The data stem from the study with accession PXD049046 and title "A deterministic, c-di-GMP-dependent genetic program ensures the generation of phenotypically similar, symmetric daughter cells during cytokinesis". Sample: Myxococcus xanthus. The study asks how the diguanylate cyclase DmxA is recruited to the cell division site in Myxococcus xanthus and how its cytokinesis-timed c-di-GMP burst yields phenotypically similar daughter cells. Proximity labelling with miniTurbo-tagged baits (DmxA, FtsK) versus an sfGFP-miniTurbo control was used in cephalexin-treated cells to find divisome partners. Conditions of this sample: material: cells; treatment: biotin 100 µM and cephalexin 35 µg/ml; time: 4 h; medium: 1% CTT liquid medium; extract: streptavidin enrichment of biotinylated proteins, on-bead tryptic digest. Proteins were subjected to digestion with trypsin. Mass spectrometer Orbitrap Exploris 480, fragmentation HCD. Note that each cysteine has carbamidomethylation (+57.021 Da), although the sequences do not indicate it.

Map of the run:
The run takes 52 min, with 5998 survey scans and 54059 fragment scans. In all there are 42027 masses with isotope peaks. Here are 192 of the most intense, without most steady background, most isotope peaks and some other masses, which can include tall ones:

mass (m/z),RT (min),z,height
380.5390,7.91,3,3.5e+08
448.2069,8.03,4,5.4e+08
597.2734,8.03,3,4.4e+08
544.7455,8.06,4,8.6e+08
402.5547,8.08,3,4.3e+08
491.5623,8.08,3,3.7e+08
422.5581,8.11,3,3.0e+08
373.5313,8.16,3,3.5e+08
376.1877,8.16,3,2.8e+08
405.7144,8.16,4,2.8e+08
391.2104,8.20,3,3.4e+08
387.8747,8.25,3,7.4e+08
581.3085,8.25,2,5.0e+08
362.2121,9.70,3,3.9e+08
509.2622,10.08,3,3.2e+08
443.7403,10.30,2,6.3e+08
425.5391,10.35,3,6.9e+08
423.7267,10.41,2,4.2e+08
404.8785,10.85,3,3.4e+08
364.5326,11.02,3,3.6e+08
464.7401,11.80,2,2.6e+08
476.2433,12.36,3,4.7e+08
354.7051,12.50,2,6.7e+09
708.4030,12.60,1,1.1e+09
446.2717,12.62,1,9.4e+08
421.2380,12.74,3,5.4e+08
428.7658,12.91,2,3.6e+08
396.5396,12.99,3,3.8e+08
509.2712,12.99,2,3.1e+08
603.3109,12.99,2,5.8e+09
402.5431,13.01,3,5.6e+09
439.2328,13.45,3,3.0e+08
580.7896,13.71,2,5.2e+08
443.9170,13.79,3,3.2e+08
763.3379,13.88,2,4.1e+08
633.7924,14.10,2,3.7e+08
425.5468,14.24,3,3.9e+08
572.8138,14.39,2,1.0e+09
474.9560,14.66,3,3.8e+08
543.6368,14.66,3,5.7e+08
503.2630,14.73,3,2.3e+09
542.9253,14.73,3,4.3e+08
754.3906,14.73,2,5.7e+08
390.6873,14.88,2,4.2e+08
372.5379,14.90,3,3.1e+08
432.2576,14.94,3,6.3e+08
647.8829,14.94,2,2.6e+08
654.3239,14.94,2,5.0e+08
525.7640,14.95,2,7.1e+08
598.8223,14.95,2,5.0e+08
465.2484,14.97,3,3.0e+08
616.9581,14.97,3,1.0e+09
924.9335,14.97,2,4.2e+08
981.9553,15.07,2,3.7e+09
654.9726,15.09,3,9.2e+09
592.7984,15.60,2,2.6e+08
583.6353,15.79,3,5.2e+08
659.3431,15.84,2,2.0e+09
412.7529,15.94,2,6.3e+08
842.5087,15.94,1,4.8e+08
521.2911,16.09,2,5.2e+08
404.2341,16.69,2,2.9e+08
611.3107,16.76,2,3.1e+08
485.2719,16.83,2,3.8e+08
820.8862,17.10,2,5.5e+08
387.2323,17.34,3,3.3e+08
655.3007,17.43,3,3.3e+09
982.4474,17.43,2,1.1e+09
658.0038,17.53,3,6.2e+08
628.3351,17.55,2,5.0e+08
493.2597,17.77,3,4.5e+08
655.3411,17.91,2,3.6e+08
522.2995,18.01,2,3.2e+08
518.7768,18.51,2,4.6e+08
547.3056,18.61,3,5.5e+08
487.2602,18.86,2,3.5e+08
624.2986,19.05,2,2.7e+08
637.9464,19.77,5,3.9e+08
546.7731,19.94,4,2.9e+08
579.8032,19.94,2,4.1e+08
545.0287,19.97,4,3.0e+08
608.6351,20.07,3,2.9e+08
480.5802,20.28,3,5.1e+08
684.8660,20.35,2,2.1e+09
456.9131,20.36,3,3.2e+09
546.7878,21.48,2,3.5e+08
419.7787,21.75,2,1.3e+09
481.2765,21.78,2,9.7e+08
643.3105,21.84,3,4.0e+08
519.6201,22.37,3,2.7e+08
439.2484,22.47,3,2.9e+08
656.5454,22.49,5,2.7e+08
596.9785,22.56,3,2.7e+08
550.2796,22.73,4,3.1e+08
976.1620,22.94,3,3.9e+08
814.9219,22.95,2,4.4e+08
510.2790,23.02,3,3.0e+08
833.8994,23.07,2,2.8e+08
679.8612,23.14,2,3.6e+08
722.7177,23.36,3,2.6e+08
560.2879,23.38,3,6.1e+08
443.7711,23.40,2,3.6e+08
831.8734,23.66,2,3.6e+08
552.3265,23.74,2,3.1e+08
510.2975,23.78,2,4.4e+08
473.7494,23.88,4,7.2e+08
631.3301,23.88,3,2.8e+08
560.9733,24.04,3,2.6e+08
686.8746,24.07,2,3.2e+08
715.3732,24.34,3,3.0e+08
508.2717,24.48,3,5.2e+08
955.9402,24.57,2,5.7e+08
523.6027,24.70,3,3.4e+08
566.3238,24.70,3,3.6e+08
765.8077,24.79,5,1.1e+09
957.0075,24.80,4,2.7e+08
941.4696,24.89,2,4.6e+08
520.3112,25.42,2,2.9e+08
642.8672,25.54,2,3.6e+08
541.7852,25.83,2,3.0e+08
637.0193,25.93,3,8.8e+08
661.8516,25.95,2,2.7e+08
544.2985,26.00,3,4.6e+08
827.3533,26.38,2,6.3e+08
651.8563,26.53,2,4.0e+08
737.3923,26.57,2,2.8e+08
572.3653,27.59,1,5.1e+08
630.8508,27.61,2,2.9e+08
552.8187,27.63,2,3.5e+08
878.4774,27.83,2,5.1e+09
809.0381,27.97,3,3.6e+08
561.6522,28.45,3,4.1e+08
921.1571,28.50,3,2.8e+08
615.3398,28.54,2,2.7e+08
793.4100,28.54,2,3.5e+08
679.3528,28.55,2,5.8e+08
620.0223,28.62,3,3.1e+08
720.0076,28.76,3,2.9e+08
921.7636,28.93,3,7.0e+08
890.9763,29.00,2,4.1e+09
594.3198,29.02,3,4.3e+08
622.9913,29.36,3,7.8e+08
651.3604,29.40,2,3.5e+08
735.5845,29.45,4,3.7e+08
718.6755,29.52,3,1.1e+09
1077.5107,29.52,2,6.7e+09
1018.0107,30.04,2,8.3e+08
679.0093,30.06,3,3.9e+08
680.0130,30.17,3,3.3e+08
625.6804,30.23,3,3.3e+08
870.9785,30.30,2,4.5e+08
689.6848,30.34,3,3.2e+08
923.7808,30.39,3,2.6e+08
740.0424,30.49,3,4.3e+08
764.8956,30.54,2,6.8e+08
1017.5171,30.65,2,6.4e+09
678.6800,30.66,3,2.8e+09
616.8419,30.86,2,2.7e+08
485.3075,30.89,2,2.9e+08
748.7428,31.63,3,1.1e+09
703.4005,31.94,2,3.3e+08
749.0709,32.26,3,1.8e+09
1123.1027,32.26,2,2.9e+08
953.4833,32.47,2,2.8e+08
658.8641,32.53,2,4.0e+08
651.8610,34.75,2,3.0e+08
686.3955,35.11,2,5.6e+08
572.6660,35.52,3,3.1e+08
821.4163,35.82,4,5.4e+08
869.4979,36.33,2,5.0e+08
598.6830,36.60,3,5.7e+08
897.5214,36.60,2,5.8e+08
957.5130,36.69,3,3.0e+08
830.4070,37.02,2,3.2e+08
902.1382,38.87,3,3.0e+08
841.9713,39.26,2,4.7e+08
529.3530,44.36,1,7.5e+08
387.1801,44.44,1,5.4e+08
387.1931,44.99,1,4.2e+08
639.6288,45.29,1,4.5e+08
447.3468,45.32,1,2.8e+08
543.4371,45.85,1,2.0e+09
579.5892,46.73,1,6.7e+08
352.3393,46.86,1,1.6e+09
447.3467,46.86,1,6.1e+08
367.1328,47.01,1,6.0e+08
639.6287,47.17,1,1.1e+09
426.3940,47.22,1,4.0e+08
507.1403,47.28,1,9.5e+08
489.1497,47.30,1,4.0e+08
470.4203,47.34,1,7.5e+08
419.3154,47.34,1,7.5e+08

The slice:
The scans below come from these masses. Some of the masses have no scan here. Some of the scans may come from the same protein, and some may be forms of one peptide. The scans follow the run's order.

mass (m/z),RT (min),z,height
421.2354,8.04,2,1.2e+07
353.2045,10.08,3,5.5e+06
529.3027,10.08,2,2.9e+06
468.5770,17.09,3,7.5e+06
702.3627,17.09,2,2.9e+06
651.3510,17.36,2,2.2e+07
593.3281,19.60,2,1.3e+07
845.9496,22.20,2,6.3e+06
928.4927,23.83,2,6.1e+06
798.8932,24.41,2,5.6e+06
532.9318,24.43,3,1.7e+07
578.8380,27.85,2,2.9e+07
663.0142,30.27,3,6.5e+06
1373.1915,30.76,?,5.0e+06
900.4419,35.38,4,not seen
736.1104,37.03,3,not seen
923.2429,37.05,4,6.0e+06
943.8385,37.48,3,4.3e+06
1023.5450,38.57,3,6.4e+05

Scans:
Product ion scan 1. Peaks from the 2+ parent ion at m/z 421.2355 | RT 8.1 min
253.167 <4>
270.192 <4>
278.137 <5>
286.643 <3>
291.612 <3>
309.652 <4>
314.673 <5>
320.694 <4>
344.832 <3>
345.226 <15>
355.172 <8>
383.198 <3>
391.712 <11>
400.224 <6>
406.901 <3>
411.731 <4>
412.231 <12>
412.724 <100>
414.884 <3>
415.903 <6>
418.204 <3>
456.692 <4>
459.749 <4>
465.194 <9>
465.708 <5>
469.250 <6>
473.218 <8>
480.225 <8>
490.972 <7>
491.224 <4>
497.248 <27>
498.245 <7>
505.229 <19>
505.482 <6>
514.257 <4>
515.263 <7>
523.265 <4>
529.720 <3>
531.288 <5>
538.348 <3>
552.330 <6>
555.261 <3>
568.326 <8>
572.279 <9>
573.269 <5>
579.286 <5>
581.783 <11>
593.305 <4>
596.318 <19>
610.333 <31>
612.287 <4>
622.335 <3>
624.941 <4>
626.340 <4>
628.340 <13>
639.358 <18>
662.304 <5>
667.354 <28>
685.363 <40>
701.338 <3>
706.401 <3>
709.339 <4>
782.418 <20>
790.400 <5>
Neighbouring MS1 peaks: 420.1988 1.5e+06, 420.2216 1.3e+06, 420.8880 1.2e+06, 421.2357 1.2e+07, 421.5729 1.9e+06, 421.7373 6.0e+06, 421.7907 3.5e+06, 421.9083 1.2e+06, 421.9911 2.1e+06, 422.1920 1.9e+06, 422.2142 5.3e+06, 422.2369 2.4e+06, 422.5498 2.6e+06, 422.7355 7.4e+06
Peptide matches:
#1 RGPGEVAR 0.99
Fragment ions: y3 345.226, y5 531.288, y6 628.340, y6(2+) 314.673, y7 685.363, b5 497.248, b6 596.318, b7 667.354, y5-NH3 514.257, y6-H2O 610.333, b5-NH3 480.225, b6-NH3 579.286, a5 469.250, a7 639.358, prec-H2O(2+) 412.231, prec-NH3(2+) 412.724

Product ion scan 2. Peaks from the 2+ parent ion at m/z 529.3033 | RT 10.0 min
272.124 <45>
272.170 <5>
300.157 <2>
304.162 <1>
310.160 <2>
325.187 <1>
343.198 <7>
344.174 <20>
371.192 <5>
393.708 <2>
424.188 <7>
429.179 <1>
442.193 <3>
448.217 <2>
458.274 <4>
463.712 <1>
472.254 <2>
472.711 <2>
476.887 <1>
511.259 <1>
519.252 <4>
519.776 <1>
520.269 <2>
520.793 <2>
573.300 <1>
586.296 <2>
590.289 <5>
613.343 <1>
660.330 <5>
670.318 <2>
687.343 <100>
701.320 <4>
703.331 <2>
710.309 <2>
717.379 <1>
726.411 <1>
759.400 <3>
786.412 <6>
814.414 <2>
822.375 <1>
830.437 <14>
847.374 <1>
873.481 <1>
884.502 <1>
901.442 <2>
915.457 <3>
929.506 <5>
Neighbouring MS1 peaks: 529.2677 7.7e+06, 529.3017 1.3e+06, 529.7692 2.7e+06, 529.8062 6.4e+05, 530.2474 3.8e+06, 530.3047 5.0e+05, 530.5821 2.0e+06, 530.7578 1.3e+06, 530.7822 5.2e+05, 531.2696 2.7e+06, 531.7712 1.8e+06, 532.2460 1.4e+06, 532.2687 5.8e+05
Peptide matches:
#1 KVAVSDSPVR 0.90
Fragment ions: y4 458.274, y5 573.300, y6 660.330, y7 759.400, y8 830.437, y9 929.506, prec-NH3(2+) 520.793
Probable second peptide in the scan: TGSLDNPAER (2+, m/z 530.26): y2 304.162, y4 472.254, y5 586.296, y6 701.320, y8 901.442

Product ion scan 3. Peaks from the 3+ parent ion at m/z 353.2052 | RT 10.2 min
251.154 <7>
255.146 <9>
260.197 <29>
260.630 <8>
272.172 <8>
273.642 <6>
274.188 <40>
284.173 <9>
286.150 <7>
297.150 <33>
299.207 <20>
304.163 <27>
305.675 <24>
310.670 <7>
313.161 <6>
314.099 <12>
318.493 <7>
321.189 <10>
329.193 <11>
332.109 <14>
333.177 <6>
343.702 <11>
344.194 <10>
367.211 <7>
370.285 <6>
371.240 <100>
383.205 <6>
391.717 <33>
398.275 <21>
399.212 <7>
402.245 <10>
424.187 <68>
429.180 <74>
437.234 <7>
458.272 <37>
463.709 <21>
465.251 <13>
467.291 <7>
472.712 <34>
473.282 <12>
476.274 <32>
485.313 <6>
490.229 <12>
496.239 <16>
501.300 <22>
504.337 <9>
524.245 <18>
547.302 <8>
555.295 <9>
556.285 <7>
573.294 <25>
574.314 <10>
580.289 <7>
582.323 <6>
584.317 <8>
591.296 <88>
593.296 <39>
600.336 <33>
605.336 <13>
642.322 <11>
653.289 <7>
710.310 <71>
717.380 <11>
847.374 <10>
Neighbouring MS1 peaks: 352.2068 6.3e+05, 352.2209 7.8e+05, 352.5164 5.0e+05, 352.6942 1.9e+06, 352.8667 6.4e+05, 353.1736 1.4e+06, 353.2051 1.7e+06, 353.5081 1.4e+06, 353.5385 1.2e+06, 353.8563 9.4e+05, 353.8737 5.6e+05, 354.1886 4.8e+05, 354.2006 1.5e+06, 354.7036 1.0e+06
Peptide matches:
#1 KVAVSDSPVR 0.99
Fragment ions: y2 274.188, y3 371.240, y4 458.272, y5 573.294, y9(2+) 465.251, b3 299.207, b4 398.275, b5 485.313, b6 600.336, y5-H2O 555.295, y6-H2O 642.322, b5-H2O 467.291, b6-H2O 582.323
Probable second peptide in the scan: LPHGEGYER (3+, m/z 353.17): y2 304.163, y4 524.245, y5 653.289, y6 710.310, y7 847.374

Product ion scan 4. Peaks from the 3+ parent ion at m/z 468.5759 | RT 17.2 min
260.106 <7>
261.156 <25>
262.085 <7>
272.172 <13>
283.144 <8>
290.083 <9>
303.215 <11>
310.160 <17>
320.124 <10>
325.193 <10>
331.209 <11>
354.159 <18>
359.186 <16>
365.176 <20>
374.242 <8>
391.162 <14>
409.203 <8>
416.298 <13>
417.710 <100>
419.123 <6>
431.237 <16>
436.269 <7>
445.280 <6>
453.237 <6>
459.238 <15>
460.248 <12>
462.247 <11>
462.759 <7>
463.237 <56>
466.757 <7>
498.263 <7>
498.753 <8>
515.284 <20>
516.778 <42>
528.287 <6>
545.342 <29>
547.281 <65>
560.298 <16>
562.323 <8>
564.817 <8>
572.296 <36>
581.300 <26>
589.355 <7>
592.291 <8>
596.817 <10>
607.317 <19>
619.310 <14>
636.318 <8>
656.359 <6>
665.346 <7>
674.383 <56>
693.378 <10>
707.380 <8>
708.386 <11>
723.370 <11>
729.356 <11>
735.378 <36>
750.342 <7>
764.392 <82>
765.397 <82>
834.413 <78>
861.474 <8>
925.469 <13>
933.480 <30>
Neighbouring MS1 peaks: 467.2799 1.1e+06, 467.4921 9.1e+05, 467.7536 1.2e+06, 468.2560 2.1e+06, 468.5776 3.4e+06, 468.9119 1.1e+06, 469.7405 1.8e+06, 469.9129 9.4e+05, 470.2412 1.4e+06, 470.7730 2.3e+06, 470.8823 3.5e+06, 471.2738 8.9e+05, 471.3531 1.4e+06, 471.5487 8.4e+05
Peptide matches:
#1 EIEVVCEEIKR 0.99
Fragment ions: y2 303.215, y3 416.298, y4 545.342, y5 674.383, y6 834.413, y6(2+) 417.710, y7 933.480, y8(2+) 516.778, y9(2+) 581.300, y9-H2O(2+) 572.296, b4-H2O 453.237, CEE internal 419.123

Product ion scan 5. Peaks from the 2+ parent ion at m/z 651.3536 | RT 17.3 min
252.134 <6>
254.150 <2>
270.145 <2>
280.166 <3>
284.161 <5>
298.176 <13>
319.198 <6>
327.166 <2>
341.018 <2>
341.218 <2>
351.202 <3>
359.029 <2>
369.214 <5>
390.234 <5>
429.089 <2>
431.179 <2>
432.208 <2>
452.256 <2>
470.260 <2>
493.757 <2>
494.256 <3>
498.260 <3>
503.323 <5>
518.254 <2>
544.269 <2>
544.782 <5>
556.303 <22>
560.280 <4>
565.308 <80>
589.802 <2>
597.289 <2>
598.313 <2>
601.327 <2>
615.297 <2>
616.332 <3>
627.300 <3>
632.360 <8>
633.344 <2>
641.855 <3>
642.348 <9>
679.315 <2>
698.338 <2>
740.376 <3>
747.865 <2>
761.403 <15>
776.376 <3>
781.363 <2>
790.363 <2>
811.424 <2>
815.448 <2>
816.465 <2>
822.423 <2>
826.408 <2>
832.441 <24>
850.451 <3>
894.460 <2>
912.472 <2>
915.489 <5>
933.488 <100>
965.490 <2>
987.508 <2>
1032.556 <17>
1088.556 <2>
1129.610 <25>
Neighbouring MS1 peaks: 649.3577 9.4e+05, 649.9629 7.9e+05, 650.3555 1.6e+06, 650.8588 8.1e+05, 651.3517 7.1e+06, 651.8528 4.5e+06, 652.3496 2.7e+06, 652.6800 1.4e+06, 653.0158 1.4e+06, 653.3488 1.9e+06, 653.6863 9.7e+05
Peptide matches:
#1 ATPVTAEELATAK 0.99
Fragment ions: y3 319.198, y4 390.234, y5 503.323, y6 632.360, y7 761.403, y8 832.441, y9 933.488, y10 1032.556, y11 1129.610, y11(2+) 565.308, b3 270.145, b4 369.214, b5 470.260, b9 912.472, y11-H2O(2+) 556.303, b3-H2O 252.134, b4-H2O 351.202, b9-H2O 894.460, b10-H2O 965.490, a4 341.218, prec-H2O(2+) 642.348, TPV-H2O internal 280.166, TPV internal 298.176, TAEE internal 431.179, PVTAEE internal 627.300

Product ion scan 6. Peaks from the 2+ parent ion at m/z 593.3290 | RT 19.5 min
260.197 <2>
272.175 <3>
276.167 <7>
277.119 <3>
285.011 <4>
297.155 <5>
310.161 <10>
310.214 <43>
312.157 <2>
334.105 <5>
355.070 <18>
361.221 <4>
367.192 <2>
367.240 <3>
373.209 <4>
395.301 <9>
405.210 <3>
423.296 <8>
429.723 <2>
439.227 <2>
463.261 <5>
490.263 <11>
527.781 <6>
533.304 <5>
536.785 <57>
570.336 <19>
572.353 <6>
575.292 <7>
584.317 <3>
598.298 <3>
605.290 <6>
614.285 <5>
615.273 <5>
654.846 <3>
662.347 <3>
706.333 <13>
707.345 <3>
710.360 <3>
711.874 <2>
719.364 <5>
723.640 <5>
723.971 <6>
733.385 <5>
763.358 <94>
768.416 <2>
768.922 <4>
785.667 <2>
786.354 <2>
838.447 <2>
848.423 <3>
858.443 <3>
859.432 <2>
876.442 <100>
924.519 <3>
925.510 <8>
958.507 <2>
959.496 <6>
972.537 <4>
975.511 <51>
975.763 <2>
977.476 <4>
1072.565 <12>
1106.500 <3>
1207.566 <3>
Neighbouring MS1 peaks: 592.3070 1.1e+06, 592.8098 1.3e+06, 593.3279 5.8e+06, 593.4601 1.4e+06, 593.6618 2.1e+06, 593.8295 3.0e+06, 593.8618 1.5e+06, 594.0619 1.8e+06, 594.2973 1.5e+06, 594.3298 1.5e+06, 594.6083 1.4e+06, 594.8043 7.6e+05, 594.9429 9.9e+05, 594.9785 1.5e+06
Peptide matches:
#1 LPVIGTDESVR 0.99
Fragment ions: y3 361.221, y4 490.263, y5 605.290, y6 706.333, y7 763.358, y8 876.442, y9 975.511, y10 1072.565, y10(2+) 536.785, b3 310.214, b4 423.296, y8-H2O(2+) 429.723, y10-H2O(2+) 527.781, a4 395.301, prec-H2O(2+) 584.317

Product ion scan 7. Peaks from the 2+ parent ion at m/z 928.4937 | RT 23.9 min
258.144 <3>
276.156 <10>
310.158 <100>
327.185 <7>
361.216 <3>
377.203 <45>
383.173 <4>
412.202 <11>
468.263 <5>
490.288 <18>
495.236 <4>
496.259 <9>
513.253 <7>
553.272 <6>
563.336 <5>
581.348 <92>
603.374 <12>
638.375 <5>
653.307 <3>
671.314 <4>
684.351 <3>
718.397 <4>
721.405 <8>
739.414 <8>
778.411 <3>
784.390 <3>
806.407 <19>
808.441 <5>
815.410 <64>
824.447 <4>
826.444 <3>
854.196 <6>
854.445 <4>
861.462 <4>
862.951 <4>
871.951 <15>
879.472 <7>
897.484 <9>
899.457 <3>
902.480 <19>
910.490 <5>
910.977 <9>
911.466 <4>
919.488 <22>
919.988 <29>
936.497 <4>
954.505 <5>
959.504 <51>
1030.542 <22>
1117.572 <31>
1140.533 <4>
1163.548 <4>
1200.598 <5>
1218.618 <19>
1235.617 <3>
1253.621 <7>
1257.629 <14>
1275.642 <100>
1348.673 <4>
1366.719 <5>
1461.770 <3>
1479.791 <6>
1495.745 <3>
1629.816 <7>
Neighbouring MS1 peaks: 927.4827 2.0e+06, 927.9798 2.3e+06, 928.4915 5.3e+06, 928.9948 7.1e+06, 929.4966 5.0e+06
Peptide matches:
#1 ILK[Biotin]GTSAGPSDIITEK 0.90
Fragment ions: y2 276.156, y3 377.203, y4 490.288, y5 603.374, y6 718.397, y8 902.480, y9 959.504, y10 1030.542, y11 1117.572, y12 1218.618, y13 1275.642, y14 1629.816, y14(2+) 815.410, y15(2+) 871.951, b3 581.348, b4 638.375, b5 739.414, b6 826.444, b7 897.484, b8 954.505, b11 1253.621, b13 1479.791, y2-H2O 258.144, y12-H2O 1200.598, y13-H2O 1257.629, y14-H2O(2+) 806.407, y15-H2O(2+) 862.951, b3-H2O 563.336, b5-H2O 721.405, b6-H2O 808.441, b7-H2O 879.472, b8-H2O 936.497, b11-H2O 1235.617, b13-H2O 1461.770, prec-H2O(2+) 919.488, prec-NH3(2+) 919.988, K[Biotin]G internal 412.202, LK[Biotin] internal 468.263

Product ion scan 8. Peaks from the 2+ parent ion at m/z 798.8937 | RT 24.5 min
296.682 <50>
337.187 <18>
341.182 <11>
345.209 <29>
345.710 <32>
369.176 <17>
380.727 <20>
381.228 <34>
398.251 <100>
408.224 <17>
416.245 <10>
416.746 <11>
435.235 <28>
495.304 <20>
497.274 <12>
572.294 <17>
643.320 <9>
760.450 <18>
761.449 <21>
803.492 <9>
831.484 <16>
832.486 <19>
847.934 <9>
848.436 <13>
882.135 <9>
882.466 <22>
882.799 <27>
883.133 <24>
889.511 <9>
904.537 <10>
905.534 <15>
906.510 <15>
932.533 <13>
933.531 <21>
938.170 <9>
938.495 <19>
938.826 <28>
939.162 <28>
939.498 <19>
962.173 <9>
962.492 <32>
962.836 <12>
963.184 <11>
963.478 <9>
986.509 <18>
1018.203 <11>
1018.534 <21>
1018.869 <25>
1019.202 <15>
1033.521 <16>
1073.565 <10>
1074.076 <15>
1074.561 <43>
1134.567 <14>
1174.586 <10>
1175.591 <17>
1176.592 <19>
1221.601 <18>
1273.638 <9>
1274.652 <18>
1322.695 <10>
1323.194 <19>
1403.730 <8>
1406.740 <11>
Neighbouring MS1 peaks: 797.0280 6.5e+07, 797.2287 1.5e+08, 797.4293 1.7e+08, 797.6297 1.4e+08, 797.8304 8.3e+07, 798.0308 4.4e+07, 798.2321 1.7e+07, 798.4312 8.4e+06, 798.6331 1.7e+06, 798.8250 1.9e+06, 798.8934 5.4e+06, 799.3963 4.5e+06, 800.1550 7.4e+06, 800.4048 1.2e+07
Peptide matches:
#1 DLFSTAYQVHPYR 0.90
Fragment ions: y3 435.235, y4 572.294, y7 962.492, y8 1033.521, y9 1134.567, y10 1221.601

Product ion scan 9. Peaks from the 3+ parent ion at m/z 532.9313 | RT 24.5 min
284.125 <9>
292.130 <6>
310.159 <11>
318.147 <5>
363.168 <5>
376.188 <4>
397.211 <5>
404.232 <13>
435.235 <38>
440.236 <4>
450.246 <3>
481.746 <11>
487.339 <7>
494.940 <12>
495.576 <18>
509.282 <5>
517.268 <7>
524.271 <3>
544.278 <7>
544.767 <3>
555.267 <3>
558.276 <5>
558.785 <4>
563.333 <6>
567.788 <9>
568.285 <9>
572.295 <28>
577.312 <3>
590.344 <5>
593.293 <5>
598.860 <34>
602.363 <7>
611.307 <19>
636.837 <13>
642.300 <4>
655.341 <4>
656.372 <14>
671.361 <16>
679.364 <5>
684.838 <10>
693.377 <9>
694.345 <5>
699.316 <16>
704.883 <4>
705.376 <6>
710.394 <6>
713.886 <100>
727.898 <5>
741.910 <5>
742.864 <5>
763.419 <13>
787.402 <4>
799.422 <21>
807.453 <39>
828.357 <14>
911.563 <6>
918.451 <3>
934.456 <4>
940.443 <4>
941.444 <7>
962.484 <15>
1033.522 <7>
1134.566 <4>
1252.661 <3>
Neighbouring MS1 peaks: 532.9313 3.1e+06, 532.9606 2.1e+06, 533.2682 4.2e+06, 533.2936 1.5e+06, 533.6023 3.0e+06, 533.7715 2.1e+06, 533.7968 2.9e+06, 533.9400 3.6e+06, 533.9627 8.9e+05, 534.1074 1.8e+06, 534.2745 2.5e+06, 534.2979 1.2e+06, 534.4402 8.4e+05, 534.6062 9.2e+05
The same neutral mass as scan 8, at another charge and at about the same time. Recurring here: that scan's y3, y4, y7, y8 and y9.
Peptide matches:
#1 DLFSTAYQVHPYR 0.99
Fragment ions: y3 435.235, y4 572.295, y5 671.361, y6 799.422, y7 962.484, y7(2+) 481.746, y8 1033.522, y8(2+) 517.268, y9 1134.566, y9(2+) 567.788, y10(2+) 611.307, y11(2+) 684.838, b3 376.188, y4-NH3 555.267, y9-H2O(2+) 558.785, AYQ internal 363.168, y9(2+) iso1 568.285
Probable second peptide in the scan: IPADLFLEGSDQHR (3+, m/z 533.27): b4 397.211, y3 440.236, y5 642.300, y6 699.316, y7 828.357, y8 941.444

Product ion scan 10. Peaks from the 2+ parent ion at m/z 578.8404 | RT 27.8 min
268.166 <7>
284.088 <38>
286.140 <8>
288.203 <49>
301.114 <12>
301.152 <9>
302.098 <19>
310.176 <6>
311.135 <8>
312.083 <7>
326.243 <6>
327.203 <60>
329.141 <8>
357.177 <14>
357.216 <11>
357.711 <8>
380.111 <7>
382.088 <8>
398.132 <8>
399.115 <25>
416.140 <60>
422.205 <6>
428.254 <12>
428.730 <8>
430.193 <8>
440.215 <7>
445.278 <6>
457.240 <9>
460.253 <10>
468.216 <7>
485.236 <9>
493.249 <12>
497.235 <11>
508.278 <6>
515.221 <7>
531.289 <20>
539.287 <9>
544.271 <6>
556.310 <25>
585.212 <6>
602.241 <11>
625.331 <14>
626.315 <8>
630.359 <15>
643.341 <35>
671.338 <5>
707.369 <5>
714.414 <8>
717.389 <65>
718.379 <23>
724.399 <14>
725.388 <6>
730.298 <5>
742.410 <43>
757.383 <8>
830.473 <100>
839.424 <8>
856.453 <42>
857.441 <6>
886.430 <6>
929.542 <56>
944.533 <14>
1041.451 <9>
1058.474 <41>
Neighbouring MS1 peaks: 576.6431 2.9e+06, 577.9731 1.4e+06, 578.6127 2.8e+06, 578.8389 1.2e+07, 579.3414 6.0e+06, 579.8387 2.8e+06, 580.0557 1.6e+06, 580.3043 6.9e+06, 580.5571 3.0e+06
Peptide matches:
#1 NLVLSVAGDLR 0.99
Fragment ions: y2 288.203, y4 460.253, y5 531.289, y6 630.359, y7 717.389, y8 830.473, y9 929.542, b3 327.203, b3-NH3 310.176, GDL internal 286.140, LVL internal 326.243, AGDL internal 357.177

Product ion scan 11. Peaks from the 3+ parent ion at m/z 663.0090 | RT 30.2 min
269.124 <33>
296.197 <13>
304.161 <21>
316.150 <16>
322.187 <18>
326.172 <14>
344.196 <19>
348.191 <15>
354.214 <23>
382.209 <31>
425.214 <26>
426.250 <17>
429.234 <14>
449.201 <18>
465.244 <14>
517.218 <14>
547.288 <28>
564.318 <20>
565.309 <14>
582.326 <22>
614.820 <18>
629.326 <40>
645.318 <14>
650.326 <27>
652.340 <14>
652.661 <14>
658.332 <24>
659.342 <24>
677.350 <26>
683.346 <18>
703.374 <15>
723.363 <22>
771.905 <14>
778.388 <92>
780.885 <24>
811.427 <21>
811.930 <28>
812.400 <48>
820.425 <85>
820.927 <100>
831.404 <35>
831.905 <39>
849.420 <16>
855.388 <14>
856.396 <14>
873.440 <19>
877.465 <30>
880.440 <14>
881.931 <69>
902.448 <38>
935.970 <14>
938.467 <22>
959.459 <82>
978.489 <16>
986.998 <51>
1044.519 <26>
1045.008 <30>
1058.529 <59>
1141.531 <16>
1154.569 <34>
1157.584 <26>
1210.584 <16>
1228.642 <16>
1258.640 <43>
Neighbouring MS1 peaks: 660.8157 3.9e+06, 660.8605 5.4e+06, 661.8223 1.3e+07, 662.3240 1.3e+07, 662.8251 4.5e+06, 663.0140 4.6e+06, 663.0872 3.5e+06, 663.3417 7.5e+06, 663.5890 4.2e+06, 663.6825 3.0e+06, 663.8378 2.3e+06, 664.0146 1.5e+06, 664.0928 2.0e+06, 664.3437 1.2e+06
Peptide matches:
#1 YALPNGLTVVFEEQHAAK 0.90
Fragment ions: y4 426.250, y6 683.346, y7 812.400, y8 959.459, y9 1058.529, y10 1157.584, y11 1258.640, y14(2+) 771.905, y15(2+) 820.425, y15(3+) 547.288, b3 348.191, y15-H2O(2+) 811.427, PNG internal 269.124, LPNG internal 382.209, PNGLTV internal 582.326, y15-H2O(2+) iso1 811.930, y15(2+) iso1 820.927

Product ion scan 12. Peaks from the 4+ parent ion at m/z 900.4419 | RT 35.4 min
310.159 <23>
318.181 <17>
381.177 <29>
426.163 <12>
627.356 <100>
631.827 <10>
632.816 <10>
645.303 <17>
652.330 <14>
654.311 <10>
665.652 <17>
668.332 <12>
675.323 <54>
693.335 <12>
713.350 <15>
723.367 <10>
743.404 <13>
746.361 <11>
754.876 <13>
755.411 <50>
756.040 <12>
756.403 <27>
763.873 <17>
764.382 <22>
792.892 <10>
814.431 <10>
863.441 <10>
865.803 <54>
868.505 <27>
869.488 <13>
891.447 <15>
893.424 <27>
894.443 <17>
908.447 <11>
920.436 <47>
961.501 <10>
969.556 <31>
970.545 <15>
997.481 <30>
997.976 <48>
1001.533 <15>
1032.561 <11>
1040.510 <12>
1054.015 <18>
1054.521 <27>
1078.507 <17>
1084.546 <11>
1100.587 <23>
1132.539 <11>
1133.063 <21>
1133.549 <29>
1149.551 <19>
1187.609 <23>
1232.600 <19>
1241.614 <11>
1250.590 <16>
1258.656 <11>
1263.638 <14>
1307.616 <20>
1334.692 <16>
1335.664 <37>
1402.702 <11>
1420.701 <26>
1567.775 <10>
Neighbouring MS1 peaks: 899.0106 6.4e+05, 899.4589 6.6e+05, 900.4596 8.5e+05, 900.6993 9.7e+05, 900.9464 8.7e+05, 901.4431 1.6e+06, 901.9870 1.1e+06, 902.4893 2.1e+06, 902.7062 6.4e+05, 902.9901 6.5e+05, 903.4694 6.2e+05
Peptide matches:
#1 HNLVNDIHTFAYTPTDPGLFSASMTLQPANAVR 0.90
Fragment ions: y6 627.356, y7 755.411, y8 868.505, y9 969.556, y10 1100.587, y11 1187.609, y12 1258.656, b6 693.335, b11(2+) 631.827, b12(2+) 713.350, b13(2+) 763.873, b16(2+) 920.436, b18(2+) 997.481, b19(2+) 1054.015, y12-NH3 1241.614, b6-H2O 675.323, b13-H2O(2+) 754.876, GLF internal 318.181, b18(2+) iso1 997.976, b19(2+) iso1 1054.521

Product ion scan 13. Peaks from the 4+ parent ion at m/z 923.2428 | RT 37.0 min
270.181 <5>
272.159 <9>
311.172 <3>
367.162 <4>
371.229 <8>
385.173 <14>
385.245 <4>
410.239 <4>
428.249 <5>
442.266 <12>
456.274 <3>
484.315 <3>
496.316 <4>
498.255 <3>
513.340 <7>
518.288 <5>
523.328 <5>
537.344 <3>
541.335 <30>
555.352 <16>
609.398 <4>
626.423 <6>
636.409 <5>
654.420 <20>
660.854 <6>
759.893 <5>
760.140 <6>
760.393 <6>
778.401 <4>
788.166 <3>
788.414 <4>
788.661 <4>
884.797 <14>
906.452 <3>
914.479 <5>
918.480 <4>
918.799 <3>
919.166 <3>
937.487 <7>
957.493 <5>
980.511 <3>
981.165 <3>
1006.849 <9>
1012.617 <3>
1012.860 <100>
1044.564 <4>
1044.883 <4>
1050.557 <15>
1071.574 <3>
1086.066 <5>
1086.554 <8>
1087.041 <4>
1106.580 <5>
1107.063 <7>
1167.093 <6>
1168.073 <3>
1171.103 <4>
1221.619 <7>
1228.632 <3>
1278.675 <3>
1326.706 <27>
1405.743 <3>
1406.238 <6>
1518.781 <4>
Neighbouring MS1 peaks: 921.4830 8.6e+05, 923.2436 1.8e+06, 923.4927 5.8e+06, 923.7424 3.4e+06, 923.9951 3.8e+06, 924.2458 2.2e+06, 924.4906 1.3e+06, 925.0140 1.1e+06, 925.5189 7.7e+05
Peptide matches:
#1 AVVTGLLPEGTPLTEAQVHEVLDAVDRAPAAAPPER 0.90
Fragment ions: y10(2+) 518.288, y13(2+) 660.854, y18(2+) 957.493, y21(2+) 1106.580, y22(2+) 1171.103, y23(2+) 1221.619, y25(2+) 1326.706, y25(3+) 884.797, y26(3+) 918.480, y27(2+) 1405.743, y27(3+) 937.487, y28(3+) 980.511, y29(2+) 1518.781, y29(3+) 1012.860, y30(3+) 1050.557, b3 270.181, b4 371.229, b5 428.249, b6 541.335, b7 654.420, b21(2+) 1071.574, b27(2+) 1406.238, b5-H2O 410.239, b6-H2O 523.328, b7-H2O 636.409, a6 513.340, a7 626.423, TGL internal 272.159, APAA internal 311.172, PEGT internal 385.173, TGLL internal 385.245

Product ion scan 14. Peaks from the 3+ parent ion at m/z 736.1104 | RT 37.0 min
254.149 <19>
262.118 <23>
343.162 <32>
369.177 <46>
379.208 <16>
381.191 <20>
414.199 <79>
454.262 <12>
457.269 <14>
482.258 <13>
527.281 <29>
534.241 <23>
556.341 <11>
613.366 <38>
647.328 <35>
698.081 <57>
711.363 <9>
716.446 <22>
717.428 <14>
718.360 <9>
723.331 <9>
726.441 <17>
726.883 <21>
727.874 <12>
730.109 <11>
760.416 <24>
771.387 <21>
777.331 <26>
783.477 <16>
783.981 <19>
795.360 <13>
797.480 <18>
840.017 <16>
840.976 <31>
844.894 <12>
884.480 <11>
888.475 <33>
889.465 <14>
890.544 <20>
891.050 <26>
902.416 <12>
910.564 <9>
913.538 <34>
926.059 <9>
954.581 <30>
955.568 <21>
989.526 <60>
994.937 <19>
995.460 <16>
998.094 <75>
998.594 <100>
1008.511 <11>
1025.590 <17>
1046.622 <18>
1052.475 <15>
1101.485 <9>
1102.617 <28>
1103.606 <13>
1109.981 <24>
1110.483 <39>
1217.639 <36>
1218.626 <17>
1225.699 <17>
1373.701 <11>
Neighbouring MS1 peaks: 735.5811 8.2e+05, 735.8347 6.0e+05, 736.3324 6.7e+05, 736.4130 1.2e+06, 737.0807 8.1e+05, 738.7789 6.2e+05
Peptide matches:
#1 LPSGATIVVRVEPAVPLFAIR as its M+1 isotope 0.90
Fragment ions: y6 716.446, y14(2+) 783.477, y15(2+) 840.017, y16(2+) 890.544, y17(2+) 926.059, y18(2+) 954.581, y19(2+) 998.094, y20(2+) 1046.622, y20(3+) 698.081, b6 527.281, prec-NH3(3+) 730.109, y14(2+) iso1 783.981, y16(2+) iso1 891.050, y19(2+) iso1 998.594

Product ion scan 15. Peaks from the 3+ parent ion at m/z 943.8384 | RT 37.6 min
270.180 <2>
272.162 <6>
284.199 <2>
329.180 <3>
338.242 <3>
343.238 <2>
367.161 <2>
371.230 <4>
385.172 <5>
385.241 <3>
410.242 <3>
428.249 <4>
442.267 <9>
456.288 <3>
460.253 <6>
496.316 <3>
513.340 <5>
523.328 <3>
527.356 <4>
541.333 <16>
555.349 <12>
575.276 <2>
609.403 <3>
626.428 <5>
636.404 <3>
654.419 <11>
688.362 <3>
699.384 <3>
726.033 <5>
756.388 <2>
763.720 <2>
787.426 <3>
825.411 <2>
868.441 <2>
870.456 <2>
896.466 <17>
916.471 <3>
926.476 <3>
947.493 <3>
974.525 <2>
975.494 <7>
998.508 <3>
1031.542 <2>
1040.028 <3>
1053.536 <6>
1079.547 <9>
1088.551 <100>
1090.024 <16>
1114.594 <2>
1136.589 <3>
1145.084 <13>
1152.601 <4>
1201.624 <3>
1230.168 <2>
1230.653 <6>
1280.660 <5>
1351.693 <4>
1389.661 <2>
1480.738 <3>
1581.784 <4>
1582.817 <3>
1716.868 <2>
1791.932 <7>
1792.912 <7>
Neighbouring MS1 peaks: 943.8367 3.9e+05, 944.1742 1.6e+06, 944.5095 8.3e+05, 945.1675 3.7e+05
Against scan 13, the neutral mass is about 860.45 Da lighter. Recurring here: that scan's b3, b4, b5, b6 and b7. Moved by the same mass, divided by the ion's charge: scan 13's y25(2+) to 896.466 (y16(2+) here), y29(2+) to 1088.551 (y20(2+) here).
Peptide matches:
#1 AVVTGLLPEGTPLTEAQVHEVLDAVDR 0.99
Fragment ions: y4 460.253, y5 575.276, y6 688.362, y7 787.426, y8 916.471, y9 1053.536, y10 1152.601, y11 1280.660, y12 1351.693, y13 1480.738, y14 1581.784, y16 1791.932, y16(2+) 896.466, y18(2+) 975.494, y19(2+) 1040.028, y20(2+) 1088.551, y21(2+) 1145.084, y22(2+) 1201.624, b3 270.180, b4 371.230, b5 428.249, b6 541.333, b7 654.419, y20-H2O(2+) 1079.547, y21-NH3(2+) 1136.589, b5-H2O 410.242, b6-H2O 523.328, b7-H2O 636.404, a6 513.340, a7 626.428, TGL internal 272.162, GLL internal 284.199, PEGT internal 385.172, TGLL internal 385.241

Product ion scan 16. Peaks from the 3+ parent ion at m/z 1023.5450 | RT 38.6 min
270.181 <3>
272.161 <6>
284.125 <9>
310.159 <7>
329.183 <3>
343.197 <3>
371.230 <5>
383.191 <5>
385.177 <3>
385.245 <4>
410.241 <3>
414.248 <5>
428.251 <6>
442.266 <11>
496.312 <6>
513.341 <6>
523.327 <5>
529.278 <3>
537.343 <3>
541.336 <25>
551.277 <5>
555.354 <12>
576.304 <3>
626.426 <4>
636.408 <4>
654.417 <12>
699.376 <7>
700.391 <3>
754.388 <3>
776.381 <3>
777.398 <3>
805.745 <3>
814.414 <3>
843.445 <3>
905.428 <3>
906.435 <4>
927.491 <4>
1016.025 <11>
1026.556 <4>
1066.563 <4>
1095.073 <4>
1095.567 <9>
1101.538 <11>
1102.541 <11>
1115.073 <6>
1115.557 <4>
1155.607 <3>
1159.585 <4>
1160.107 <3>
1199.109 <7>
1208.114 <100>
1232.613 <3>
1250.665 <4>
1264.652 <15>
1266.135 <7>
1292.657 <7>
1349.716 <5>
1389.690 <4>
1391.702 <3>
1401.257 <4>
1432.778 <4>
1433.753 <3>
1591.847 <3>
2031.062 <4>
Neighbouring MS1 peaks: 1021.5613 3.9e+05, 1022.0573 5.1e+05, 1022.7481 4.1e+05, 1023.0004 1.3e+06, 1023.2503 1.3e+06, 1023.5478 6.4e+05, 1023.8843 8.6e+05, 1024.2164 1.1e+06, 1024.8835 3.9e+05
Relative to scan 15, this peptide measures about 239.12 Da heavier. Shared peaks include that scan's b3, b4, b5, b6 and b7. Shifted by that mass: that scan's y4 to 699.376 (y7 here), y5 to 814.414 (y8 here), y6 to 927.491 (y9 here), y7 to 1026.556 (y10 here), y8 to 1155.607 (y11 here).
Peptide matches:
#1 AVVTGLLPEGTPLTEAQVHEVLDAVDRAPA 0.99
Fragment ions: y4 414.248, y5 529.278, y7 699.376, y8 814.414, y9 927.491, y10 1026.556, y11 1155.607, y12 1292.657, y13 1391.702, y19 2031.062, y19(2+) 1016.025, y20(2+) 1066.563, y21(2+) 1095.073, y22(2+) 1159.585, y23(2+) 1208.114, y24(2+) 1264.652, y26(2+) 1349.716, b3 270.181, b4 371.230, b5 428.251, b6 541.336, b7 654.417, y23-H2O(2+) 1199.109, b5-H2O 410.241, b6-H2O 523.327, b7-H2O 636.408, b28-H2O(2+) 1432.778, a6 513.341, a7 626.426, TGL internal 272.161, PEG internal 284.125, TGLL internal 385.245, y21(2+) iso1 1095.567

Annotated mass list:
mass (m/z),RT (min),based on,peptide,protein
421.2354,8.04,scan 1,RGPGEVAR,"Peptidase, M16 (Pitrilysin) family (Q1DD72)"
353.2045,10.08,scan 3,KVAVSDSPVR,"Peptidase, M16 (Pitrilysin) family (Q1DD72)"
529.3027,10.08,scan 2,KVAVSDSPVR,"Peptidase, M16 (Pitrilysin) family (Q1DD72)"
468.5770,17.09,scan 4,EIEVVCEEIKR,"Peptidase, M16 (Pitrilysin) family (Q1DD72)"
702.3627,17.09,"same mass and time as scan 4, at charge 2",EIEVVCEEIKR,"Peptidase, M16 (Pitrilysin) family (Q1DD72)"
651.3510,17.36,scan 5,ATPVTAEELATAK,"Peptidase, M16 (Pitrilysin) family (Q1DD72)"
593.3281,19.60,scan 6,LPVIGTDESVR,"Peptidase, M16 (Pitrilysin) family (Q1DD72)"
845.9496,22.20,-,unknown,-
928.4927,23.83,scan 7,ILK[Biotin]GTSAGPSDIITEK,"Peptidase, M16 (Pitrilysin) family (Q1DD72)"
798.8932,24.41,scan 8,DLFSTAYQVHPYR,"Peptidase, M16 (Pitrilysin) family (Q1DD72)"
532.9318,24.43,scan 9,DLFSTAYQVHPYR,"Peptidase, M16 (Pitrilysin) family (Q1DD72)"
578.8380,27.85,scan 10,NLVLSVAGDLR,"Peptidase, M16 (Pitrilysin) family (Q1DD72)"
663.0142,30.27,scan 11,YALPNGLTVVFEEQHAAK,"Peptidase, M16 (Pitrilysin) family (Q1DD72)"
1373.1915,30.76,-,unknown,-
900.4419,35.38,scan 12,HNLVNDIHTFAYTPTDPGLFSASMTLQPANAVR,"Peptidase, M16 (Pitrilysin) family (Q1DD72)"
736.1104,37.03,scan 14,LPSGATIVVRVEPAVPLFAIR as its M+1 isotope,"Peptidase, M16 (Pitrilysin) family (Q1DD72)"
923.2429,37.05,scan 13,AVVTGLLPEGTPLTEAQVHEVLDAVDRAPAAAPPER,"Peptidase, M16 (Pitrilysin) family (Q1DD72)"
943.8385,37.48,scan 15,AVVTGLLPEGTPLTEAQVHEVLDAVDR,"Peptidase, M16 (Pitrilysin) family (Q1DD72)"
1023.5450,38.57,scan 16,AVVTGLLPEGTPLTEAQVHEVLDAVDRAPA,"Peptidase, M16 (Pitrilysin) family (Q1DD72)"

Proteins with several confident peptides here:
- Scans 1, 2, 3, 4, 5, 6, 7, 8, 9, 10, 11, 12, 13, 14, 15 and 16: 14 peptides of Peptidase, M16 (Pitrilysin) family (MXAN_1141, Q1DD72). These scans cover residues 72-89, 126-133, 186-196, 208-231, 250-260, 349-381, 395-407, 469-504 and 508-554 of its 934 residues.